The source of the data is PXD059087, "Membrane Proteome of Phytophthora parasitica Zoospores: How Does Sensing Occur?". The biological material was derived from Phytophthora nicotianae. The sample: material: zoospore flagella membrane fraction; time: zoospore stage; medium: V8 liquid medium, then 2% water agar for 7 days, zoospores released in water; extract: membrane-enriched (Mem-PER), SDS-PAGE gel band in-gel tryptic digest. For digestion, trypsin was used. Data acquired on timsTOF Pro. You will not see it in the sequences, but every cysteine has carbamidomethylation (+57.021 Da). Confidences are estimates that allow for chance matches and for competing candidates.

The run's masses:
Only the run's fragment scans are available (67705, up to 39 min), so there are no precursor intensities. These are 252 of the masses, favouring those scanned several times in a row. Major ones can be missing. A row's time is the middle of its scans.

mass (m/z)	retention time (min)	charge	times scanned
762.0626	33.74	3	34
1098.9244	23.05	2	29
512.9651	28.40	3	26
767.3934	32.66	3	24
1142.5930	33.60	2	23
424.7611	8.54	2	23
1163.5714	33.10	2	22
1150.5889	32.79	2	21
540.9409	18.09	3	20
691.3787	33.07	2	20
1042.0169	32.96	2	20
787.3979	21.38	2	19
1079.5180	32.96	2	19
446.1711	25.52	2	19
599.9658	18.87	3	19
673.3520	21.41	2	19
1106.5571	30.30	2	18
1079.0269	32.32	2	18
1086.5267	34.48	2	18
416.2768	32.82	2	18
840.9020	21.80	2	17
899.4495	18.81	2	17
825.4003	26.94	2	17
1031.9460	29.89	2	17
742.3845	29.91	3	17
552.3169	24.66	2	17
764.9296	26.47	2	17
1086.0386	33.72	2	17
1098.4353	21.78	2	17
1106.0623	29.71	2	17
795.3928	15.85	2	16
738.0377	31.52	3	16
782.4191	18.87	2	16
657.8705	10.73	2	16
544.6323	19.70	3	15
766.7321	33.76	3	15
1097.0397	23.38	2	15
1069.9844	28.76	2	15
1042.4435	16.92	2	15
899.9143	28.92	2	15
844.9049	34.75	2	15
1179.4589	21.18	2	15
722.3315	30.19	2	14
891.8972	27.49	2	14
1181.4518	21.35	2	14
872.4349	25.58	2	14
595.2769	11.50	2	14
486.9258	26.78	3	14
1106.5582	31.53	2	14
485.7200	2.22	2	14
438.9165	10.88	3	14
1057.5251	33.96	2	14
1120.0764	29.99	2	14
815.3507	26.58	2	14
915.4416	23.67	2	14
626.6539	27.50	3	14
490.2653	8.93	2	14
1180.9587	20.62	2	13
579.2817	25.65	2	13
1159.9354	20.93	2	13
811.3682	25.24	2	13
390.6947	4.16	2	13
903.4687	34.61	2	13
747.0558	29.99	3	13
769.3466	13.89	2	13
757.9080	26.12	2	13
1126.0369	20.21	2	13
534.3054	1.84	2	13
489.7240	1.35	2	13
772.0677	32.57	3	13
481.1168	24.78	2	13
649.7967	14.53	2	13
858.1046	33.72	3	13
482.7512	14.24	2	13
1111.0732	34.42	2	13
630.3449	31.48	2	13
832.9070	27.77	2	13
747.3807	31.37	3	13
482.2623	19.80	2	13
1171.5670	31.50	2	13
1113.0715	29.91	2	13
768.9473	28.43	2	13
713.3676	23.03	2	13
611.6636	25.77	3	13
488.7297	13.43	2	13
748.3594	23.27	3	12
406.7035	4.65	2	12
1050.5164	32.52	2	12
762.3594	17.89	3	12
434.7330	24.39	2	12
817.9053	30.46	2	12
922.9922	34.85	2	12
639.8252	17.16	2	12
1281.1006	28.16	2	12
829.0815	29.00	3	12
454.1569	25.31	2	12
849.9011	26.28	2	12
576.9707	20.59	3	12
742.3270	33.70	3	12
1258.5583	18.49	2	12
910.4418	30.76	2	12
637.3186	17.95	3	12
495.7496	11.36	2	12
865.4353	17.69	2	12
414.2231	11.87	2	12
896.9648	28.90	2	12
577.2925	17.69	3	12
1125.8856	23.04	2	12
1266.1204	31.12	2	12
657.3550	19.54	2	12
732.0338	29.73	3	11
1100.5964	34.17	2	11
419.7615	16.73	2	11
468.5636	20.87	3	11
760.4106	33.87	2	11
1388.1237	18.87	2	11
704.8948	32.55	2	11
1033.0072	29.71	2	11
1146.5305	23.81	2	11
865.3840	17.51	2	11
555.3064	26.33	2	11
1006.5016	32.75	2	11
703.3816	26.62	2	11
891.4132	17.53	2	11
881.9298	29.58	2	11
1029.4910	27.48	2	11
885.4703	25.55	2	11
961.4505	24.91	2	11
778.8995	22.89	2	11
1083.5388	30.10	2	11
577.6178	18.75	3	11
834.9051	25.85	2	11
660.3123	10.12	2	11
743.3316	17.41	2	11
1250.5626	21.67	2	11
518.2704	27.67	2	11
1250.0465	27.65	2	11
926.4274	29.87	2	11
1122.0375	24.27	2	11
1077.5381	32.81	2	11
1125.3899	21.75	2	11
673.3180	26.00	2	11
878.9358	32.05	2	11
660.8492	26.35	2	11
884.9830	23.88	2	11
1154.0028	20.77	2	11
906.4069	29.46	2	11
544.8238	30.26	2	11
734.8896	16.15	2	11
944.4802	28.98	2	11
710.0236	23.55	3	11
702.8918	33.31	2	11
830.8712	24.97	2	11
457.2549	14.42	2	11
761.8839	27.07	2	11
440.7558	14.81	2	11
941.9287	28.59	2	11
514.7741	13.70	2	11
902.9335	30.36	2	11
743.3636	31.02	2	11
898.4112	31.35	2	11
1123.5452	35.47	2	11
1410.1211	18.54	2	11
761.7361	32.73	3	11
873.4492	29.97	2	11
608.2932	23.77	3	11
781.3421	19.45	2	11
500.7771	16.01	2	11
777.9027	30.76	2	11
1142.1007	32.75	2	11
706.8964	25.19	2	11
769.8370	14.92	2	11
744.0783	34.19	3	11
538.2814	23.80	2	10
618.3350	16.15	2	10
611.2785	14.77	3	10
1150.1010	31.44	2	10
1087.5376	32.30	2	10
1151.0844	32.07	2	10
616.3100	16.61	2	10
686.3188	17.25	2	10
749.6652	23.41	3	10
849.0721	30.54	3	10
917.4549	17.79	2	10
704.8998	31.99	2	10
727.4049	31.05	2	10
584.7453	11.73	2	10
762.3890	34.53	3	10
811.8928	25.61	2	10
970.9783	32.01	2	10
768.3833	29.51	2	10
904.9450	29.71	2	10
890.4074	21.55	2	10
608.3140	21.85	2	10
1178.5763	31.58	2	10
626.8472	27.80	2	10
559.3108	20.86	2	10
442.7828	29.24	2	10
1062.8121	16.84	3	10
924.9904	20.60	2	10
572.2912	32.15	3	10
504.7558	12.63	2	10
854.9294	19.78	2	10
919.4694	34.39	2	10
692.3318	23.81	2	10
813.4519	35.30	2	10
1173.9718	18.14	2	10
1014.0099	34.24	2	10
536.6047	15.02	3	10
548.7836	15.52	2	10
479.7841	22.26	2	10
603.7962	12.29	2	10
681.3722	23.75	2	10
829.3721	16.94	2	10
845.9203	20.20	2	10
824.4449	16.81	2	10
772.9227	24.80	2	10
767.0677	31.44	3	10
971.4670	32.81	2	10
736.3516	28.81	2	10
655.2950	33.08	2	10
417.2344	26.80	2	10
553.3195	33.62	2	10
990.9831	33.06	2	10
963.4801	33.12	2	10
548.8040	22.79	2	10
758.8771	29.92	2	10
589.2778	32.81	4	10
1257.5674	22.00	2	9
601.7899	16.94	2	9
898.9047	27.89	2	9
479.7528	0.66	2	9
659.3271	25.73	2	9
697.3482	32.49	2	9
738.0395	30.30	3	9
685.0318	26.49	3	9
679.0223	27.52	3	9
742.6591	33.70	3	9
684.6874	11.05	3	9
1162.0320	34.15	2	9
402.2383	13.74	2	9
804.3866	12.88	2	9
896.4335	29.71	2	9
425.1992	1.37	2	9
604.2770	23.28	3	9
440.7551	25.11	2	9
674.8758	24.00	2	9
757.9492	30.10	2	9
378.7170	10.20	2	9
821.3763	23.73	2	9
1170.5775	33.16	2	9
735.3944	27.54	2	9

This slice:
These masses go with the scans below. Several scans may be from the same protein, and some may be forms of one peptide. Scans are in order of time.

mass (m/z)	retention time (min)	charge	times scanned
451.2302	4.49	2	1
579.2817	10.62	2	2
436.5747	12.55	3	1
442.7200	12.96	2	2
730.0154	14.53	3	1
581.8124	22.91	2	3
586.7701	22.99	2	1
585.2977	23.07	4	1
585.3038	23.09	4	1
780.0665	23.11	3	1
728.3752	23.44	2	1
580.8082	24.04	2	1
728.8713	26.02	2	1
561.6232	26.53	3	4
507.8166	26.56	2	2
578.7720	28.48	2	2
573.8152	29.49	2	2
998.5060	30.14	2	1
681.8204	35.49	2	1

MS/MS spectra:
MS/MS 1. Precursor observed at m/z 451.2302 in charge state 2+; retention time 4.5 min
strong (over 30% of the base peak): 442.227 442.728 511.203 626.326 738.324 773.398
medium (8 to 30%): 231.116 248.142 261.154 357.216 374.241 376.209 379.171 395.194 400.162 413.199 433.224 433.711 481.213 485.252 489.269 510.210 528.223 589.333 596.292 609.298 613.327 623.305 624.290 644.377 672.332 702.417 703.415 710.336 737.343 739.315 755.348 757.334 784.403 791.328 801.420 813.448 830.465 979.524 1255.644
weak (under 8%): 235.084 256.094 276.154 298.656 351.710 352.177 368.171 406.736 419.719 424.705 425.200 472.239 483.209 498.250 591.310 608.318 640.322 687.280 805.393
Assigned peaks: y2 +NK = 261.154, y3 +L = 374.241, y4 +D = 489.269, y5 +H = 626.326, y6 +F = 773.398, b3 +QFH = 413.199, b4 +D = 528.223, b6 +LN = 755.348, y3-NH3 = 357.216, y4-NH3 = 472.239, y5-H2O = 608.318, y5-NH3 = 609.298, b4-H2O = 510.210, b4-NH3 = 511.203, b5-H2O = 623.305, b6-H2O = 737.343, b6-NH3 = 738.324, a2 = 248.142, p-H2O++ = 442.227, internal FHD = 400.162
Ranked matches: {"QFHDLNK": "99%"}

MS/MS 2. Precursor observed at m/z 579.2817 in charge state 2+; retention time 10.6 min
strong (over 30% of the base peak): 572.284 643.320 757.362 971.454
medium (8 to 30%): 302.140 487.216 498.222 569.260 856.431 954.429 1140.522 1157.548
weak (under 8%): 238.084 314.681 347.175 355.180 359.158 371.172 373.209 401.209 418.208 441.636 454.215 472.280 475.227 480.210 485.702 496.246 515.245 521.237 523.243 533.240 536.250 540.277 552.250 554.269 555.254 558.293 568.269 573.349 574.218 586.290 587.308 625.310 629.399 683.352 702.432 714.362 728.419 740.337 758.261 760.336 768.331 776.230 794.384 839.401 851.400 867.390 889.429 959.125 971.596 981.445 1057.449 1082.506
Assigned peaks: y3 +GDR = 347.175, y4 +A = 418.208, y5 +G = 475.227, y6 +P = 572.284, y7 +A = 643.320, y8 +N = 757.362, y9 +V = 856.431, y10 +D = 971.454, b3 +SVD = 302.140, b4 +V = 401.209, b5 +N = 515.245, b6 +A = 586.290, b7 +P = 683.352, y6-H2O = 554.269, y6-NH3 = 555.254, y7-H2O = 625.310, y8-NH3 = 740.337, y9-NH3 = 839.401, y10-NH3 = 954.429, b5-NH3 = 498.222, b6-H2O = 568.269, b6-NH3 = 569.260, b9-NH3 = 794.384, b10-NH3 = 851.400, a4 = 373.209, a6 = 558.293
Ranked matches: {"SVDVNAPGAGDR": "99%"}

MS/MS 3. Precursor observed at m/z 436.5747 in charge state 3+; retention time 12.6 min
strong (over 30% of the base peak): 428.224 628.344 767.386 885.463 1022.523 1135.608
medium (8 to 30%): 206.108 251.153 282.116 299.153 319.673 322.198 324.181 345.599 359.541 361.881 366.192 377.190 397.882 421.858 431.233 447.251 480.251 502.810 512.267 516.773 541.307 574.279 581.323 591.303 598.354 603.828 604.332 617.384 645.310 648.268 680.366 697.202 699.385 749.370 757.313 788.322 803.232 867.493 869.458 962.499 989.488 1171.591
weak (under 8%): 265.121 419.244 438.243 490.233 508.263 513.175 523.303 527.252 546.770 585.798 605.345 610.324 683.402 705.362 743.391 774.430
Assigned peaks: y4 = 428.224, y5 +I = 541.307, y6 +S = 628.344, y7 +A = 699.385, y8 +W = 885.463, y9 +H = 1022.523, y10 +L = 1135.608, y11++ +A = 603.828, b6 = 680.366, b7 +S = 767.386, y4-NH3++ = 206.108, y5-H2O = 523.303, y6-H2O = 610.324, b5-H2O = 591.303, b7-H2O = 749.370, internal LH = 251.153
Ranked matches: {"TALHWASISGHK": "90%"}

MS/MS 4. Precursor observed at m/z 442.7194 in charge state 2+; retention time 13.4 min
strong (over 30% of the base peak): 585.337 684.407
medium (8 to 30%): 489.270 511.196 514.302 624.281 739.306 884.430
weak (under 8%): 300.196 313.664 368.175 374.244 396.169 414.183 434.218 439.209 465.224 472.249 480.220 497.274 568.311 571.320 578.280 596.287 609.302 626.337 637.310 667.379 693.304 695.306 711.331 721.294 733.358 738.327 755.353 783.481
Against scan 1, this peptide measures about 17.02 Da lighter. Shared peaks include that scan's y3, y4 and y5. Shifted by that mass: that scan's b3 to 396.169, b4 to 511.196, b6 to 738.327.
Assigned peaks: y3 +LNK = 374.244, y4 +D = 489.270, y5 +H = 626.337, y5++ = 313.664, b3 +(-17.03)-QFH = 396.169, b4 +D = 511.196, b5 +L = 624.281, b6 +N = 738.327, y4-NH3 = 472.249, y5-NH3 = 609.302, b6-NH3 = 721.294, a3 = 368.175, a5 = 596.287, p = 884.430, internal HDLN = 480.220
Ranked matches: {"(-17.03)-QFHDLNK": "99%"}
Further peaks fit a co-eluting peptide: TVVAPIER (2+, m/z 442.76): b3 = 300.196, y4 = 514.302, y5 = 585.337, y6 = 684.407, y7 = 783.481

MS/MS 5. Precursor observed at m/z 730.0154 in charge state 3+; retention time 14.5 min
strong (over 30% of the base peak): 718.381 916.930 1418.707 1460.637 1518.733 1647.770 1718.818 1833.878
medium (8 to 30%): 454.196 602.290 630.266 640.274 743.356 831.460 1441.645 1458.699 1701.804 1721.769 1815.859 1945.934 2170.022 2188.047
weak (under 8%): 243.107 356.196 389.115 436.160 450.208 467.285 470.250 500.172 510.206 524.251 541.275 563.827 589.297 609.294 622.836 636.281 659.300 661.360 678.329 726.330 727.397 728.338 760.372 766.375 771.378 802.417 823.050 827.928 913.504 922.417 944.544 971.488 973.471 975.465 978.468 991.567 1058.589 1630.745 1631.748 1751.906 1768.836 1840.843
Assigned peaks: y7 = 589.297, y16 = 1518.733, y17 +E = 1647.770, y18 +A = 1718.818, y19++ +N = 916.930, y20 +I = 1945.934, b3 +GAN = 243.107, b4 +I = 356.196, b6 +NA = 541.275, b8 +ET = 771.378, b10 +TT = 973.471, y17-NH3 = 1630.745, y18-NH3 = 1701.804, b6-NH3 = 524.251, p = 2188.047, y17-NH3 iso1 = 1631.748
Ranked matches: {"GANINAETTTGM(+15.99)TALHGAAEGGK": "90%"}
Further peaks fit a co-eluting peptide: GCGQNIIPSSTGAAK (2+, m/z 730.86): b6 = 630.266, y8 = 718.381, b7 = 743.356, y9 = 831.460, y10 = 944.544, y11 = 1058.589

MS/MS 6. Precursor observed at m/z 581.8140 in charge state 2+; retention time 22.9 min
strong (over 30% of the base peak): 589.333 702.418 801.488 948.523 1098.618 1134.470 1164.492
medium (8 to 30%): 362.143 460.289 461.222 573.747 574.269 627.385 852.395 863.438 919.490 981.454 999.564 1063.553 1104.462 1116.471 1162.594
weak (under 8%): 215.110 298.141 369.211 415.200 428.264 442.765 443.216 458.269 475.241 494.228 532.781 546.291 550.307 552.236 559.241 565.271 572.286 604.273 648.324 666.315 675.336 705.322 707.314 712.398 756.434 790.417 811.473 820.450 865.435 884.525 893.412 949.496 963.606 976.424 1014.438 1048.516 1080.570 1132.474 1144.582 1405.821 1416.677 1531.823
Assigned peaks: y4 = 460.289, y5 +E = 589.333, y6 +I = 702.418, y7 +V = 801.488, y8 +M(+15.99) = 948.523, y9 +D = 1063.553, b3 +VDM(+15.99) = 362.143, y8-CH4SO = 884.525, b3-CH4SO = 298.141
Ranked matches: {"VDM(+15.99)VIESVVR": "99%"}

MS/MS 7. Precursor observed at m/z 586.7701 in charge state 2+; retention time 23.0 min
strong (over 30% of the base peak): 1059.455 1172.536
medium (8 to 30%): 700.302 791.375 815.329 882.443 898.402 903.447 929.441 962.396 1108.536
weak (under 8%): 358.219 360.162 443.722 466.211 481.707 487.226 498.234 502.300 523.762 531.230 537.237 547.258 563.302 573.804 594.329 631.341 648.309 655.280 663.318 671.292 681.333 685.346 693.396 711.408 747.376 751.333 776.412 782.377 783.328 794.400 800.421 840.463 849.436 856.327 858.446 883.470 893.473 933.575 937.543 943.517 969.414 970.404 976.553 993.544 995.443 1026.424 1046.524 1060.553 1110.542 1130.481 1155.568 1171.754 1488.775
Assigned peaks: y5 = 537.237, y6 +Y = 700.302, y7 +D = 815.329, y8 +F = 962.396, y8++ = 481.707, y9 +P = 1059.455, b3 +LPF = 358.219, b8 = 969.414, b9 +G = 1026.424, y7-CH4SO = 751.333, y8-CH4SO = 898.402, p = 1172.536
Ranked matches: {"LPFDYAM(+15.99)DGK": "99%"}

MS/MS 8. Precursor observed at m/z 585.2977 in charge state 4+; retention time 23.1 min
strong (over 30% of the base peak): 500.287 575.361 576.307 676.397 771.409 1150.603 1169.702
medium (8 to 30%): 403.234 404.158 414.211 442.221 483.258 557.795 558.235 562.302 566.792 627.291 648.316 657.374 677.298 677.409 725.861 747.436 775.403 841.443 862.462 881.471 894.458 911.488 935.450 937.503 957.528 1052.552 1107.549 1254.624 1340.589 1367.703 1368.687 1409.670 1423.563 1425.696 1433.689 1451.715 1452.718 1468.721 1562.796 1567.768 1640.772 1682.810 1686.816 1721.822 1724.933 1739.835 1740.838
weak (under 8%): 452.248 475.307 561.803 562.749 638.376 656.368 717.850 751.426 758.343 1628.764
Assigned peaks: y3 +VER = 403.234, y4 +P = 500.287, y6 +GV = 656.368, y7 +D = 771.409, b7++ = 442.221, b13 = 1468.721, b14 +V = 1567.768, b15 +D = 1682.810, b16 +G = 1739.835, y4-NH3 = 483.258, b13-NH3 = 1451.715, b13-H2O++ = 725.861, b14-H2O++ = 775.403, b16-H2O = 1721.822, b13-NH3 iso1 = 1452.718, b16 iso1 = 1740.838
Ranked matches: {"QFHDLNKGDQALTVDGVPVER": "90%"}

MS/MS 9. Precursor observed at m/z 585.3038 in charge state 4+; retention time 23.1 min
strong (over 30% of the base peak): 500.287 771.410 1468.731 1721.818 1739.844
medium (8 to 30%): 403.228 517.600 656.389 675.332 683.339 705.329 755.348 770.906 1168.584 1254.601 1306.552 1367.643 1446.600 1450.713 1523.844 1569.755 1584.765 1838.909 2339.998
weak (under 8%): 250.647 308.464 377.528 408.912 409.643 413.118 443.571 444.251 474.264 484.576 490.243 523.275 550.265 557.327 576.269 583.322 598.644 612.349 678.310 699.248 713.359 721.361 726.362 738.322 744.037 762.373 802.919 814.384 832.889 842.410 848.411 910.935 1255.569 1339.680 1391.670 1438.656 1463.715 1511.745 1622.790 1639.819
The same precursor as scan 8 and at about the same time. Recurring here: scan 8's b13, b16, y3, y4 and y7.
Assigned peaks: y3 +VER = 403.228, y4 +P = 500.287, y4++ = 250.647, y6 +GV = 656.389, y7 +D = 771.410, b6 = 755.348, b11 = 1254.601, b12 +L = 1367.643, b13 +T = 1468.731, b13+++ = 490.243, b14+++ +V = 523.275, b16 +DG = 1739.844, b17 +V = 1838.909, b6-NH3 = 738.322, b12-H2O++ = 675.332, b13-H2O = 1450.713, b13-NH3++ = 726.362, b15-H2O++ = 832.889, b16-H2O = 1721.818, b17-H2O++ = 910.935, a12 = 1339.680
Ranked matches: {"QFHDLNKGDQALTVDGVPVER": "90%"}

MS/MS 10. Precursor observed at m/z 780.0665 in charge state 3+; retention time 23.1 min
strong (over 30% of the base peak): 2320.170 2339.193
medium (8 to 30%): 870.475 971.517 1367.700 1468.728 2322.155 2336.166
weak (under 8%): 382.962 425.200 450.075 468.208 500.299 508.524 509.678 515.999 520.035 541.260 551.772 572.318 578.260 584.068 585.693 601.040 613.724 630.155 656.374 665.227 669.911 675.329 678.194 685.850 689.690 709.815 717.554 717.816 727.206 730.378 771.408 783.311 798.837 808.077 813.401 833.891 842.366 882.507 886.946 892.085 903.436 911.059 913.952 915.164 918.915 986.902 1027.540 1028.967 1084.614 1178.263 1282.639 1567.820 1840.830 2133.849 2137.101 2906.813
Same neutral mass as scan 9, at another charge and at about the same time. The peaks in common include that scan's b13, y6 and y7.
Assigned peaks: y6 = 656.374, y7 +D = 771.408, y8 +V = 870.475, y9 +T = 971.517, y10 +L = 1084.614, b12 = 1367.700, b13 +T = 1468.728, b14 +V = 1567.820, b12-H2O++ = 675.329
Ranked matches: {"QFHDLNKGDQALTVDGVPVER": "90%"}

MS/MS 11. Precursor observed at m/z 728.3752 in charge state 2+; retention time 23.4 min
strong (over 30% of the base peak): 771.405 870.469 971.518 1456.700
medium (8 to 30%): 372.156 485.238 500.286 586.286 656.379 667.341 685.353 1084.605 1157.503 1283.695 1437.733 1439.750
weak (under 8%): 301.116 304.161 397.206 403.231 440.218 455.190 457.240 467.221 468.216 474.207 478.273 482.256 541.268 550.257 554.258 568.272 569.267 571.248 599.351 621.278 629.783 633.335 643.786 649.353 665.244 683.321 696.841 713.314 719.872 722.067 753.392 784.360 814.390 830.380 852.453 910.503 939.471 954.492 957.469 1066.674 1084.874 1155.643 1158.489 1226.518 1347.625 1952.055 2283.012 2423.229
Against scan 8, this peptide measures about 882.43 Da lighter. Recurring here: that scan's y3, y4, y6 and y7. Moved by the same mass: that scan's b13 to 586.286 (b6 here), b14 to 685.353 (b7 here).
Assigned peaks: y2 +ER = 304.161, y3 +V = 403.231, y4 +P = 500.286, y5 +V = 599.351, y6 +G = 656.379, y7 +D = 771.405, y8 +V = 870.469, y9 +T = 971.518, y10 +L = 1084.605, y11 +A = 1155.643, y12 +Q = 1283.695, b3 +GDQ = 301.116, b4 +A = 372.156, b5 +L = 485.238, b6 +T = 586.286, b7 +V = 685.353, y7-H2O = 753.392, y8-H2O = 852.453, y9-NH3 = 954.492, b5-H2O = 467.221, b5-NH3 = 468.216, b6-H2O = 568.272, b6-NH3 = 569.267, b7-H2O = 667.341, a5 = 457.240, p-NH3++ = 719.872
Ranked matches: {"GDQALTVDGVPVER": "99%"}

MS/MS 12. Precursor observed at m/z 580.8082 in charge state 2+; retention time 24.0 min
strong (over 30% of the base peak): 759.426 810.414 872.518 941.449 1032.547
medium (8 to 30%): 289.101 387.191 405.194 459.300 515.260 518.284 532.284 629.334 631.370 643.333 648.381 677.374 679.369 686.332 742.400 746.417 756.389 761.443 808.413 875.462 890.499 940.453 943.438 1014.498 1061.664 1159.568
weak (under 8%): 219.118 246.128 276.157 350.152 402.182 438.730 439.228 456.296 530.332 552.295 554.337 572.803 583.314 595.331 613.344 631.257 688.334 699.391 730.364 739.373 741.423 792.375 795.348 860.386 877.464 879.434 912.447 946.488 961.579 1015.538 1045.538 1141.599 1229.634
Assigned peaks: y2 +EK = 276.157, y3 +E = 405.194, y4 +L = 518.284, y5 +I = 631.370, y6 +Q = 759.426, y7 +L = 872.518, y8 +C = 1032.547, y9++ +A = 552.295, b3 +GAC = 289.101, b4 +L = 402.182, b6 +QI = 643.333, b9 +LEE = 1014.498, y3-H2O = 387.191, y6-H2O = 741.423, y6-NH3 = 742.400
Ranked matches: {"GACLQILEEK": "99%"}

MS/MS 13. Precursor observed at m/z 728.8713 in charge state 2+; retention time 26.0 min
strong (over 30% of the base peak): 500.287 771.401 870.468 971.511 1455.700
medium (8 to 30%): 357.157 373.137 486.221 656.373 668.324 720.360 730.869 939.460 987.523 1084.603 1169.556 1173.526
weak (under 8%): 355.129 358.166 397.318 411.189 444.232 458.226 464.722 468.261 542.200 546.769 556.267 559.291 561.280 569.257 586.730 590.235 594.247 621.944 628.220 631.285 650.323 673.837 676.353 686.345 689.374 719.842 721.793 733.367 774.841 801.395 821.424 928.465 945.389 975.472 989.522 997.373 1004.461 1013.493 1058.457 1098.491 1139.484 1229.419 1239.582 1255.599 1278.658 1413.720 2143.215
Against scan 11, this peptide measures about 0.99 Da heavier. Recurring here: that scan's y4, y6, y7, y8, y9 and y10. Shifted by that mass: that scan's b5 to 486.221, b7 to 686.345.
Assigned peaks: y4 = 500.287, y6 +GV = 656.373, y7 +D = 771.401, y8 +V = 870.468, y9 +T = 971.511, y10 +L = 1084.603, b4 = 373.137, b5 +L = 486.221, b7 +TV = 686.345, b4-H2O = 355.129, b6-H2O = 569.257, b7-H2O = 668.324, b10-H2O = 939.460, a5 = 458.226, p-NH3++ = 720.360
Ranked matches: {"GDQ(+0.98)ALTVDGVPVER": "85%", "none of these": "15%"}

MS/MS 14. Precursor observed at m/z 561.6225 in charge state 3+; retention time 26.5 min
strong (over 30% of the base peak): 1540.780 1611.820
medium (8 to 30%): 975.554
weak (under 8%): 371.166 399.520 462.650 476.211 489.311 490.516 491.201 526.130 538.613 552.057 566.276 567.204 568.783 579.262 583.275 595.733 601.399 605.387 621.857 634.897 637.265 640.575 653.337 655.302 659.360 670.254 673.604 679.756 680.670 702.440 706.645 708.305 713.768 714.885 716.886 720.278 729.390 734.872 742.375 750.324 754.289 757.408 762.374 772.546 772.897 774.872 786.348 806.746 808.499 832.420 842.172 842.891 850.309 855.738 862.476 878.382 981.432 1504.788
Assigned peaks: y5 = 601.399, y6 +T = 702.440, y7 +C = 862.476, y8 +L = 975.554, y13++ = 742.375, y14 +G = 1540.780, y15 +A = 1611.820, b5 = 371.166, b7 +HA = 579.262, b8 +E = 708.305, b10 +LC = 981.432, y14-NH3++ = 762.374, b6-NH3 = 491.201
Ranked matches: {"AAGGNHAELCTLLLDK": "99%"}

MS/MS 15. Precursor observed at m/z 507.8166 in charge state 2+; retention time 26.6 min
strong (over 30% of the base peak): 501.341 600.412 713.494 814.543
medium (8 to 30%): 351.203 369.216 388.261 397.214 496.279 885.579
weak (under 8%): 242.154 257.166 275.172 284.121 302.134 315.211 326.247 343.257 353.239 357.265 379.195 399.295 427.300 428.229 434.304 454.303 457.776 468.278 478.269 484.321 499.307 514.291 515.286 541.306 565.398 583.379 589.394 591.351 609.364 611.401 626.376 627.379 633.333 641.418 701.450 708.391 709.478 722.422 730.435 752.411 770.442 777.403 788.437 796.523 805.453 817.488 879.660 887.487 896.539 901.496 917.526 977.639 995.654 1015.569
Assigned peaks: y2 +QK = 275.172, y3 +L = 388.261, y4 +L = 501.341, y5 +V = 600.412, y6 +L = 713.494, y7 +T = 814.543, y8 +A = 885.579, b3 +EAT = 302.134, b5 +LV = 514.291, b6 +L = 627.379, y4-NH3 = 484.321, y5-NH3 = 583.379, y7-H2O = 796.523, b3-H2O = 284.121, b4-H2O = 397.214, b5-H2O = 496.279, b6-H2O = 609.364, p-NH3++ = 499.307, internal LVL = 326.247, internal VLLQ = 454.303
Ranked matches: {"EATLVLLQK": "99%"}

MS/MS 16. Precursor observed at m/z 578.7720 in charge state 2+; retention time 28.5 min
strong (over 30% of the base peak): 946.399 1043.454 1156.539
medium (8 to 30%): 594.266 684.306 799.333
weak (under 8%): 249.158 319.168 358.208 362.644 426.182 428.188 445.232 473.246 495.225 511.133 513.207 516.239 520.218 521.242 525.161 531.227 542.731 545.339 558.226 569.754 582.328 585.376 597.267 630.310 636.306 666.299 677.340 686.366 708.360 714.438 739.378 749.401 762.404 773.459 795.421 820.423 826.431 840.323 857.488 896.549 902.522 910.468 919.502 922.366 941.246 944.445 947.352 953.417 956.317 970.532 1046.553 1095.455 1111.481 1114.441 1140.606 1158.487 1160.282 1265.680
Relative to scan 7, the neutral mass is about 16.00 Da lighter. Moved by the same mass: that scan's b8 to 953.417, y5 to 521.242, y6 to 684.306, y7 to 799.333, y8 to 946.399.
Assigned peaks: y5 = 521.242, y6 +Y = 684.306, y7 +D = 799.333, y8 +F = 946.399, y9 +P = 1043.454, b4 = 473.246, b5 +Y = 636.306, b8 +AMD = 953.417, y6-H2O = 666.299, p = 1156.539
Ranked matches: {"LPFDYAMDGK": "99%"}

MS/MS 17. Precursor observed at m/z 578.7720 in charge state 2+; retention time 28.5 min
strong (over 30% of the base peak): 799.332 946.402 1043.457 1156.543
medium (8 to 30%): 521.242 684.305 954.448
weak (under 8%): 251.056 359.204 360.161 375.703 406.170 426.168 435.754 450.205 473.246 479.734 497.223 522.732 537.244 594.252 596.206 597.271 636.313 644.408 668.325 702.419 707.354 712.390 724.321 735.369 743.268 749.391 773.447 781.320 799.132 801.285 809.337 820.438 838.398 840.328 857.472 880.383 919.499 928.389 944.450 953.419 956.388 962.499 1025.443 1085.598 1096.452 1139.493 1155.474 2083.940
Same precursor as scan 16 and at about the same time. The peaks in common include scan 16's b4, b5, b8, y5, y6, y7, y8 and y9.
Assigned peaks: y4 = 450.205, y5 +A = 521.242, y6 +Y = 684.305, y7 +D = 799.332, y8 +F = 946.402, y9 +P = 1043.457, b4 = 473.246, b5 +Y = 636.313, b6 +A = 707.354, b7 +M = 838.398, b8 +D = 953.419, y7-H2O = 781.320, y8-H2O = 928.389, y9-H2O = 1025.443, p = 1156.543, internal PFD = 360.161, internal FDY = 426.168
Ranked matches: {"LPFDYAMDGK": "99%"}

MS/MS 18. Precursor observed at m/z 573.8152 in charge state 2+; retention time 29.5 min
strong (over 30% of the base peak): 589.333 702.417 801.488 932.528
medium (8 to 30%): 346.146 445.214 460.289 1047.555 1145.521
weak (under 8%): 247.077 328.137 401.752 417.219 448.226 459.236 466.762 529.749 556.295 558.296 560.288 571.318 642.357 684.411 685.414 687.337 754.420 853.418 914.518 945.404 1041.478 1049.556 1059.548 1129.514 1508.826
Against scan 6, this peptide measures about 16.00 Da lighter. Shared peaks include scan 6's y4, y5, y6 and y7. Shifted by that mass: scan 6's b3 to 346.146, y8 to 932.528, y9 to 1047.555.
Assigned peaks: y4 = 460.289, y5 +E = 589.333, y6 +I = 702.417, y7 +V = 801.488, y8 +M = 932.528, y8++ = 466.762, y9 +D = 1047.555, b3 +VDM = 346.146, b4 +V = 445.214, b5 +I = 558.296, b6 +E = 687.337, y5-H2O = 571.318, y6-H2O = 684.411, y8-H2O = 914.518, b3-H2O = 328.137, a4 = 417.219, internal DM = 247.077
Ranked matches: {"VDMVIESVVR": "99%"}

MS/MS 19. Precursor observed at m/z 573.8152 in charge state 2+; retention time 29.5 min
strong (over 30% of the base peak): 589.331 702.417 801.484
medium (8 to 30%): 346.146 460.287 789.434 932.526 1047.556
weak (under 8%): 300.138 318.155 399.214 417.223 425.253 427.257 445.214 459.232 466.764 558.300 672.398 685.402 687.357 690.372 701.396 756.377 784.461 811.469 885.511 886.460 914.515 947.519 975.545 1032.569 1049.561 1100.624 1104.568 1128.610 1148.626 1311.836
The same precursor as scan 18 and at about the same time. Recurring here: that scan's b5, y4, y5, y6, y7, y8, y8++ and y9.
Assigned peaks: y4 = 460.287, y5 +E = 589.331, y6 +I = 702.417, y7 +V = 801.484, y8 +M = 932.526, y8++ = 466.764, y9 +D = 1047.556, b3 +VDM = 346.146, b4 +V = 445.214, b5 +I = 558.300, y7-NH3 = 784.461, y8-H2O = 914.515, internal DMVI = 459.232
Ranked matches: {"VDMVIESVVR": "99%"}

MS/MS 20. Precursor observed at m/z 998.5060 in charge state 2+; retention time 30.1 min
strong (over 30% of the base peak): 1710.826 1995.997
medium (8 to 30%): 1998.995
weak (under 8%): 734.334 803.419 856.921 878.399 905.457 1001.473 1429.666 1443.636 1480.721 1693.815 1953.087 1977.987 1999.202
Assigned peaks: y16 = 1710.826, y17++ +V = 905.457, y16-NH3 = 1693.815, p = 1995.997
Ranked matches: {"VSVPNEGNSSSETTFLSLK": "60%", "none of these": "40%"}

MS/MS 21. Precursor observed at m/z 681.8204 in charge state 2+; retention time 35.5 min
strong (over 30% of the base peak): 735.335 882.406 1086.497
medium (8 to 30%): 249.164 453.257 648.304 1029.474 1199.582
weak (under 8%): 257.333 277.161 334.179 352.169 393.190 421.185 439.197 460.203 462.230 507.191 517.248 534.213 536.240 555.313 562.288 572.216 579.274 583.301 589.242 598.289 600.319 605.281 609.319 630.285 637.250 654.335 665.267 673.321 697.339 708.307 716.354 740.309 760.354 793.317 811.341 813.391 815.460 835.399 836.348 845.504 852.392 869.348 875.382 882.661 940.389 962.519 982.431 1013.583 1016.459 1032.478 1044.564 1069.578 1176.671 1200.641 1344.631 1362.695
Assigned peaks: y5 = 648.304, y6 +S = 735.335, y7 +F = 882.406, y8 +F = 1029.474, y9 +G = 1086.497, y10 +L = 1199.582, b3 +YLG = 334.179, b8 = 1016.459, b6-H2O = 697.339, a2 = 249.164, internal GFF = 352.169
Ranked matches: {"YLGFFSWDEAK": "99%"}

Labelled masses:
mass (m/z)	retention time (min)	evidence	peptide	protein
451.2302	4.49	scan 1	QFHDLNK	V-type proton ATPase subunit C (W2KDU1)
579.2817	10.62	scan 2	SVDVNAPGAGDR	Ankyrin-2 (W2ISL3)
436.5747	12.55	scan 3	TALHWASISGHK	Ankyrin-2 (W2ISL3)
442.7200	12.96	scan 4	(-17.03)-QFHDLNK	V-type proton ATPase subunit C (W2KDU1)
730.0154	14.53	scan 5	GANINAETTTGM(+15.99)TALHGAAEGGK	Ankyrin-2 (W2ISL3)
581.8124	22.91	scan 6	VDM(+15.99)VIESVVR	V-type proton ATPase subunit C (W2KDU1)
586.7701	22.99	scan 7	LPFDYAM(+15.99)DGK	Ankyrin-2 (W2ISL3)
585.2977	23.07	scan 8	QFHDLNKGDQALTVDGVPVER	V-type proton ATPase subunit C (W2KDU1)
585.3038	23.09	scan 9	QFHDLNKGDQALTVDGVPVER	V-type proton ATPase subunit C (W2KDU1)
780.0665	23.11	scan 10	QFHDLNKGDQALTVDGVPVER	V-type proton ATPase subunit C (W2KDU1)
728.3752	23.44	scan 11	GDQALTVDGVPVER	V-type proton ATPase subunit C (W2KDU1)
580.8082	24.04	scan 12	GACLQILEEK	Ankyrin-2 (W2ISL3)
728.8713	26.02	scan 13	GDQ(+0.98)ALTVDGVPVER	V-type proton ATPase subunit C (W2KDU1)
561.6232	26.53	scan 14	AAGGNHAELCTLLLDK	Ankyrin-2 (W2ISL3)
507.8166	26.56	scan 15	EATLVLLQK	Ankyrin-2 (W2ISL3)
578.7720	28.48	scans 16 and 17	LPFDYAMDGK	Ankyrin-2 (W2ISL3)
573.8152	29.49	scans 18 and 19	VDMVIESVVR	V-type proton ATPase subunit C (W2KDU1)
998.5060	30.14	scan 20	VSVPNEGNSSSETTFLSLK (uncertain)	V-type proton ATPase subunit C (W2KDU1), if the peptide is right
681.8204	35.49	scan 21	YLGFFSWDEAK	V-type proton ATPase subunit C (W2KDU1)

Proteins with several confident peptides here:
- Scans 1, 4, 6, 8, 9, 10, 11, 13, 18, 19 and 21: 5 peptides of V-type proton ATPase subunit C (AM587_10008001, W2KDU1). These scans cover residues 64-73 and 78-109 of its 415 residues. Scan 20 may belong here too.
- Scans 2, 3, 5, 7, 12, 14, 15, 16 and 17: 7 peptides of Ankyrin-2 (AM587_10008838, W2ISL3). These scans cover residues 17-38, 44-59, 72-115 and 138-147 of its 171 residues.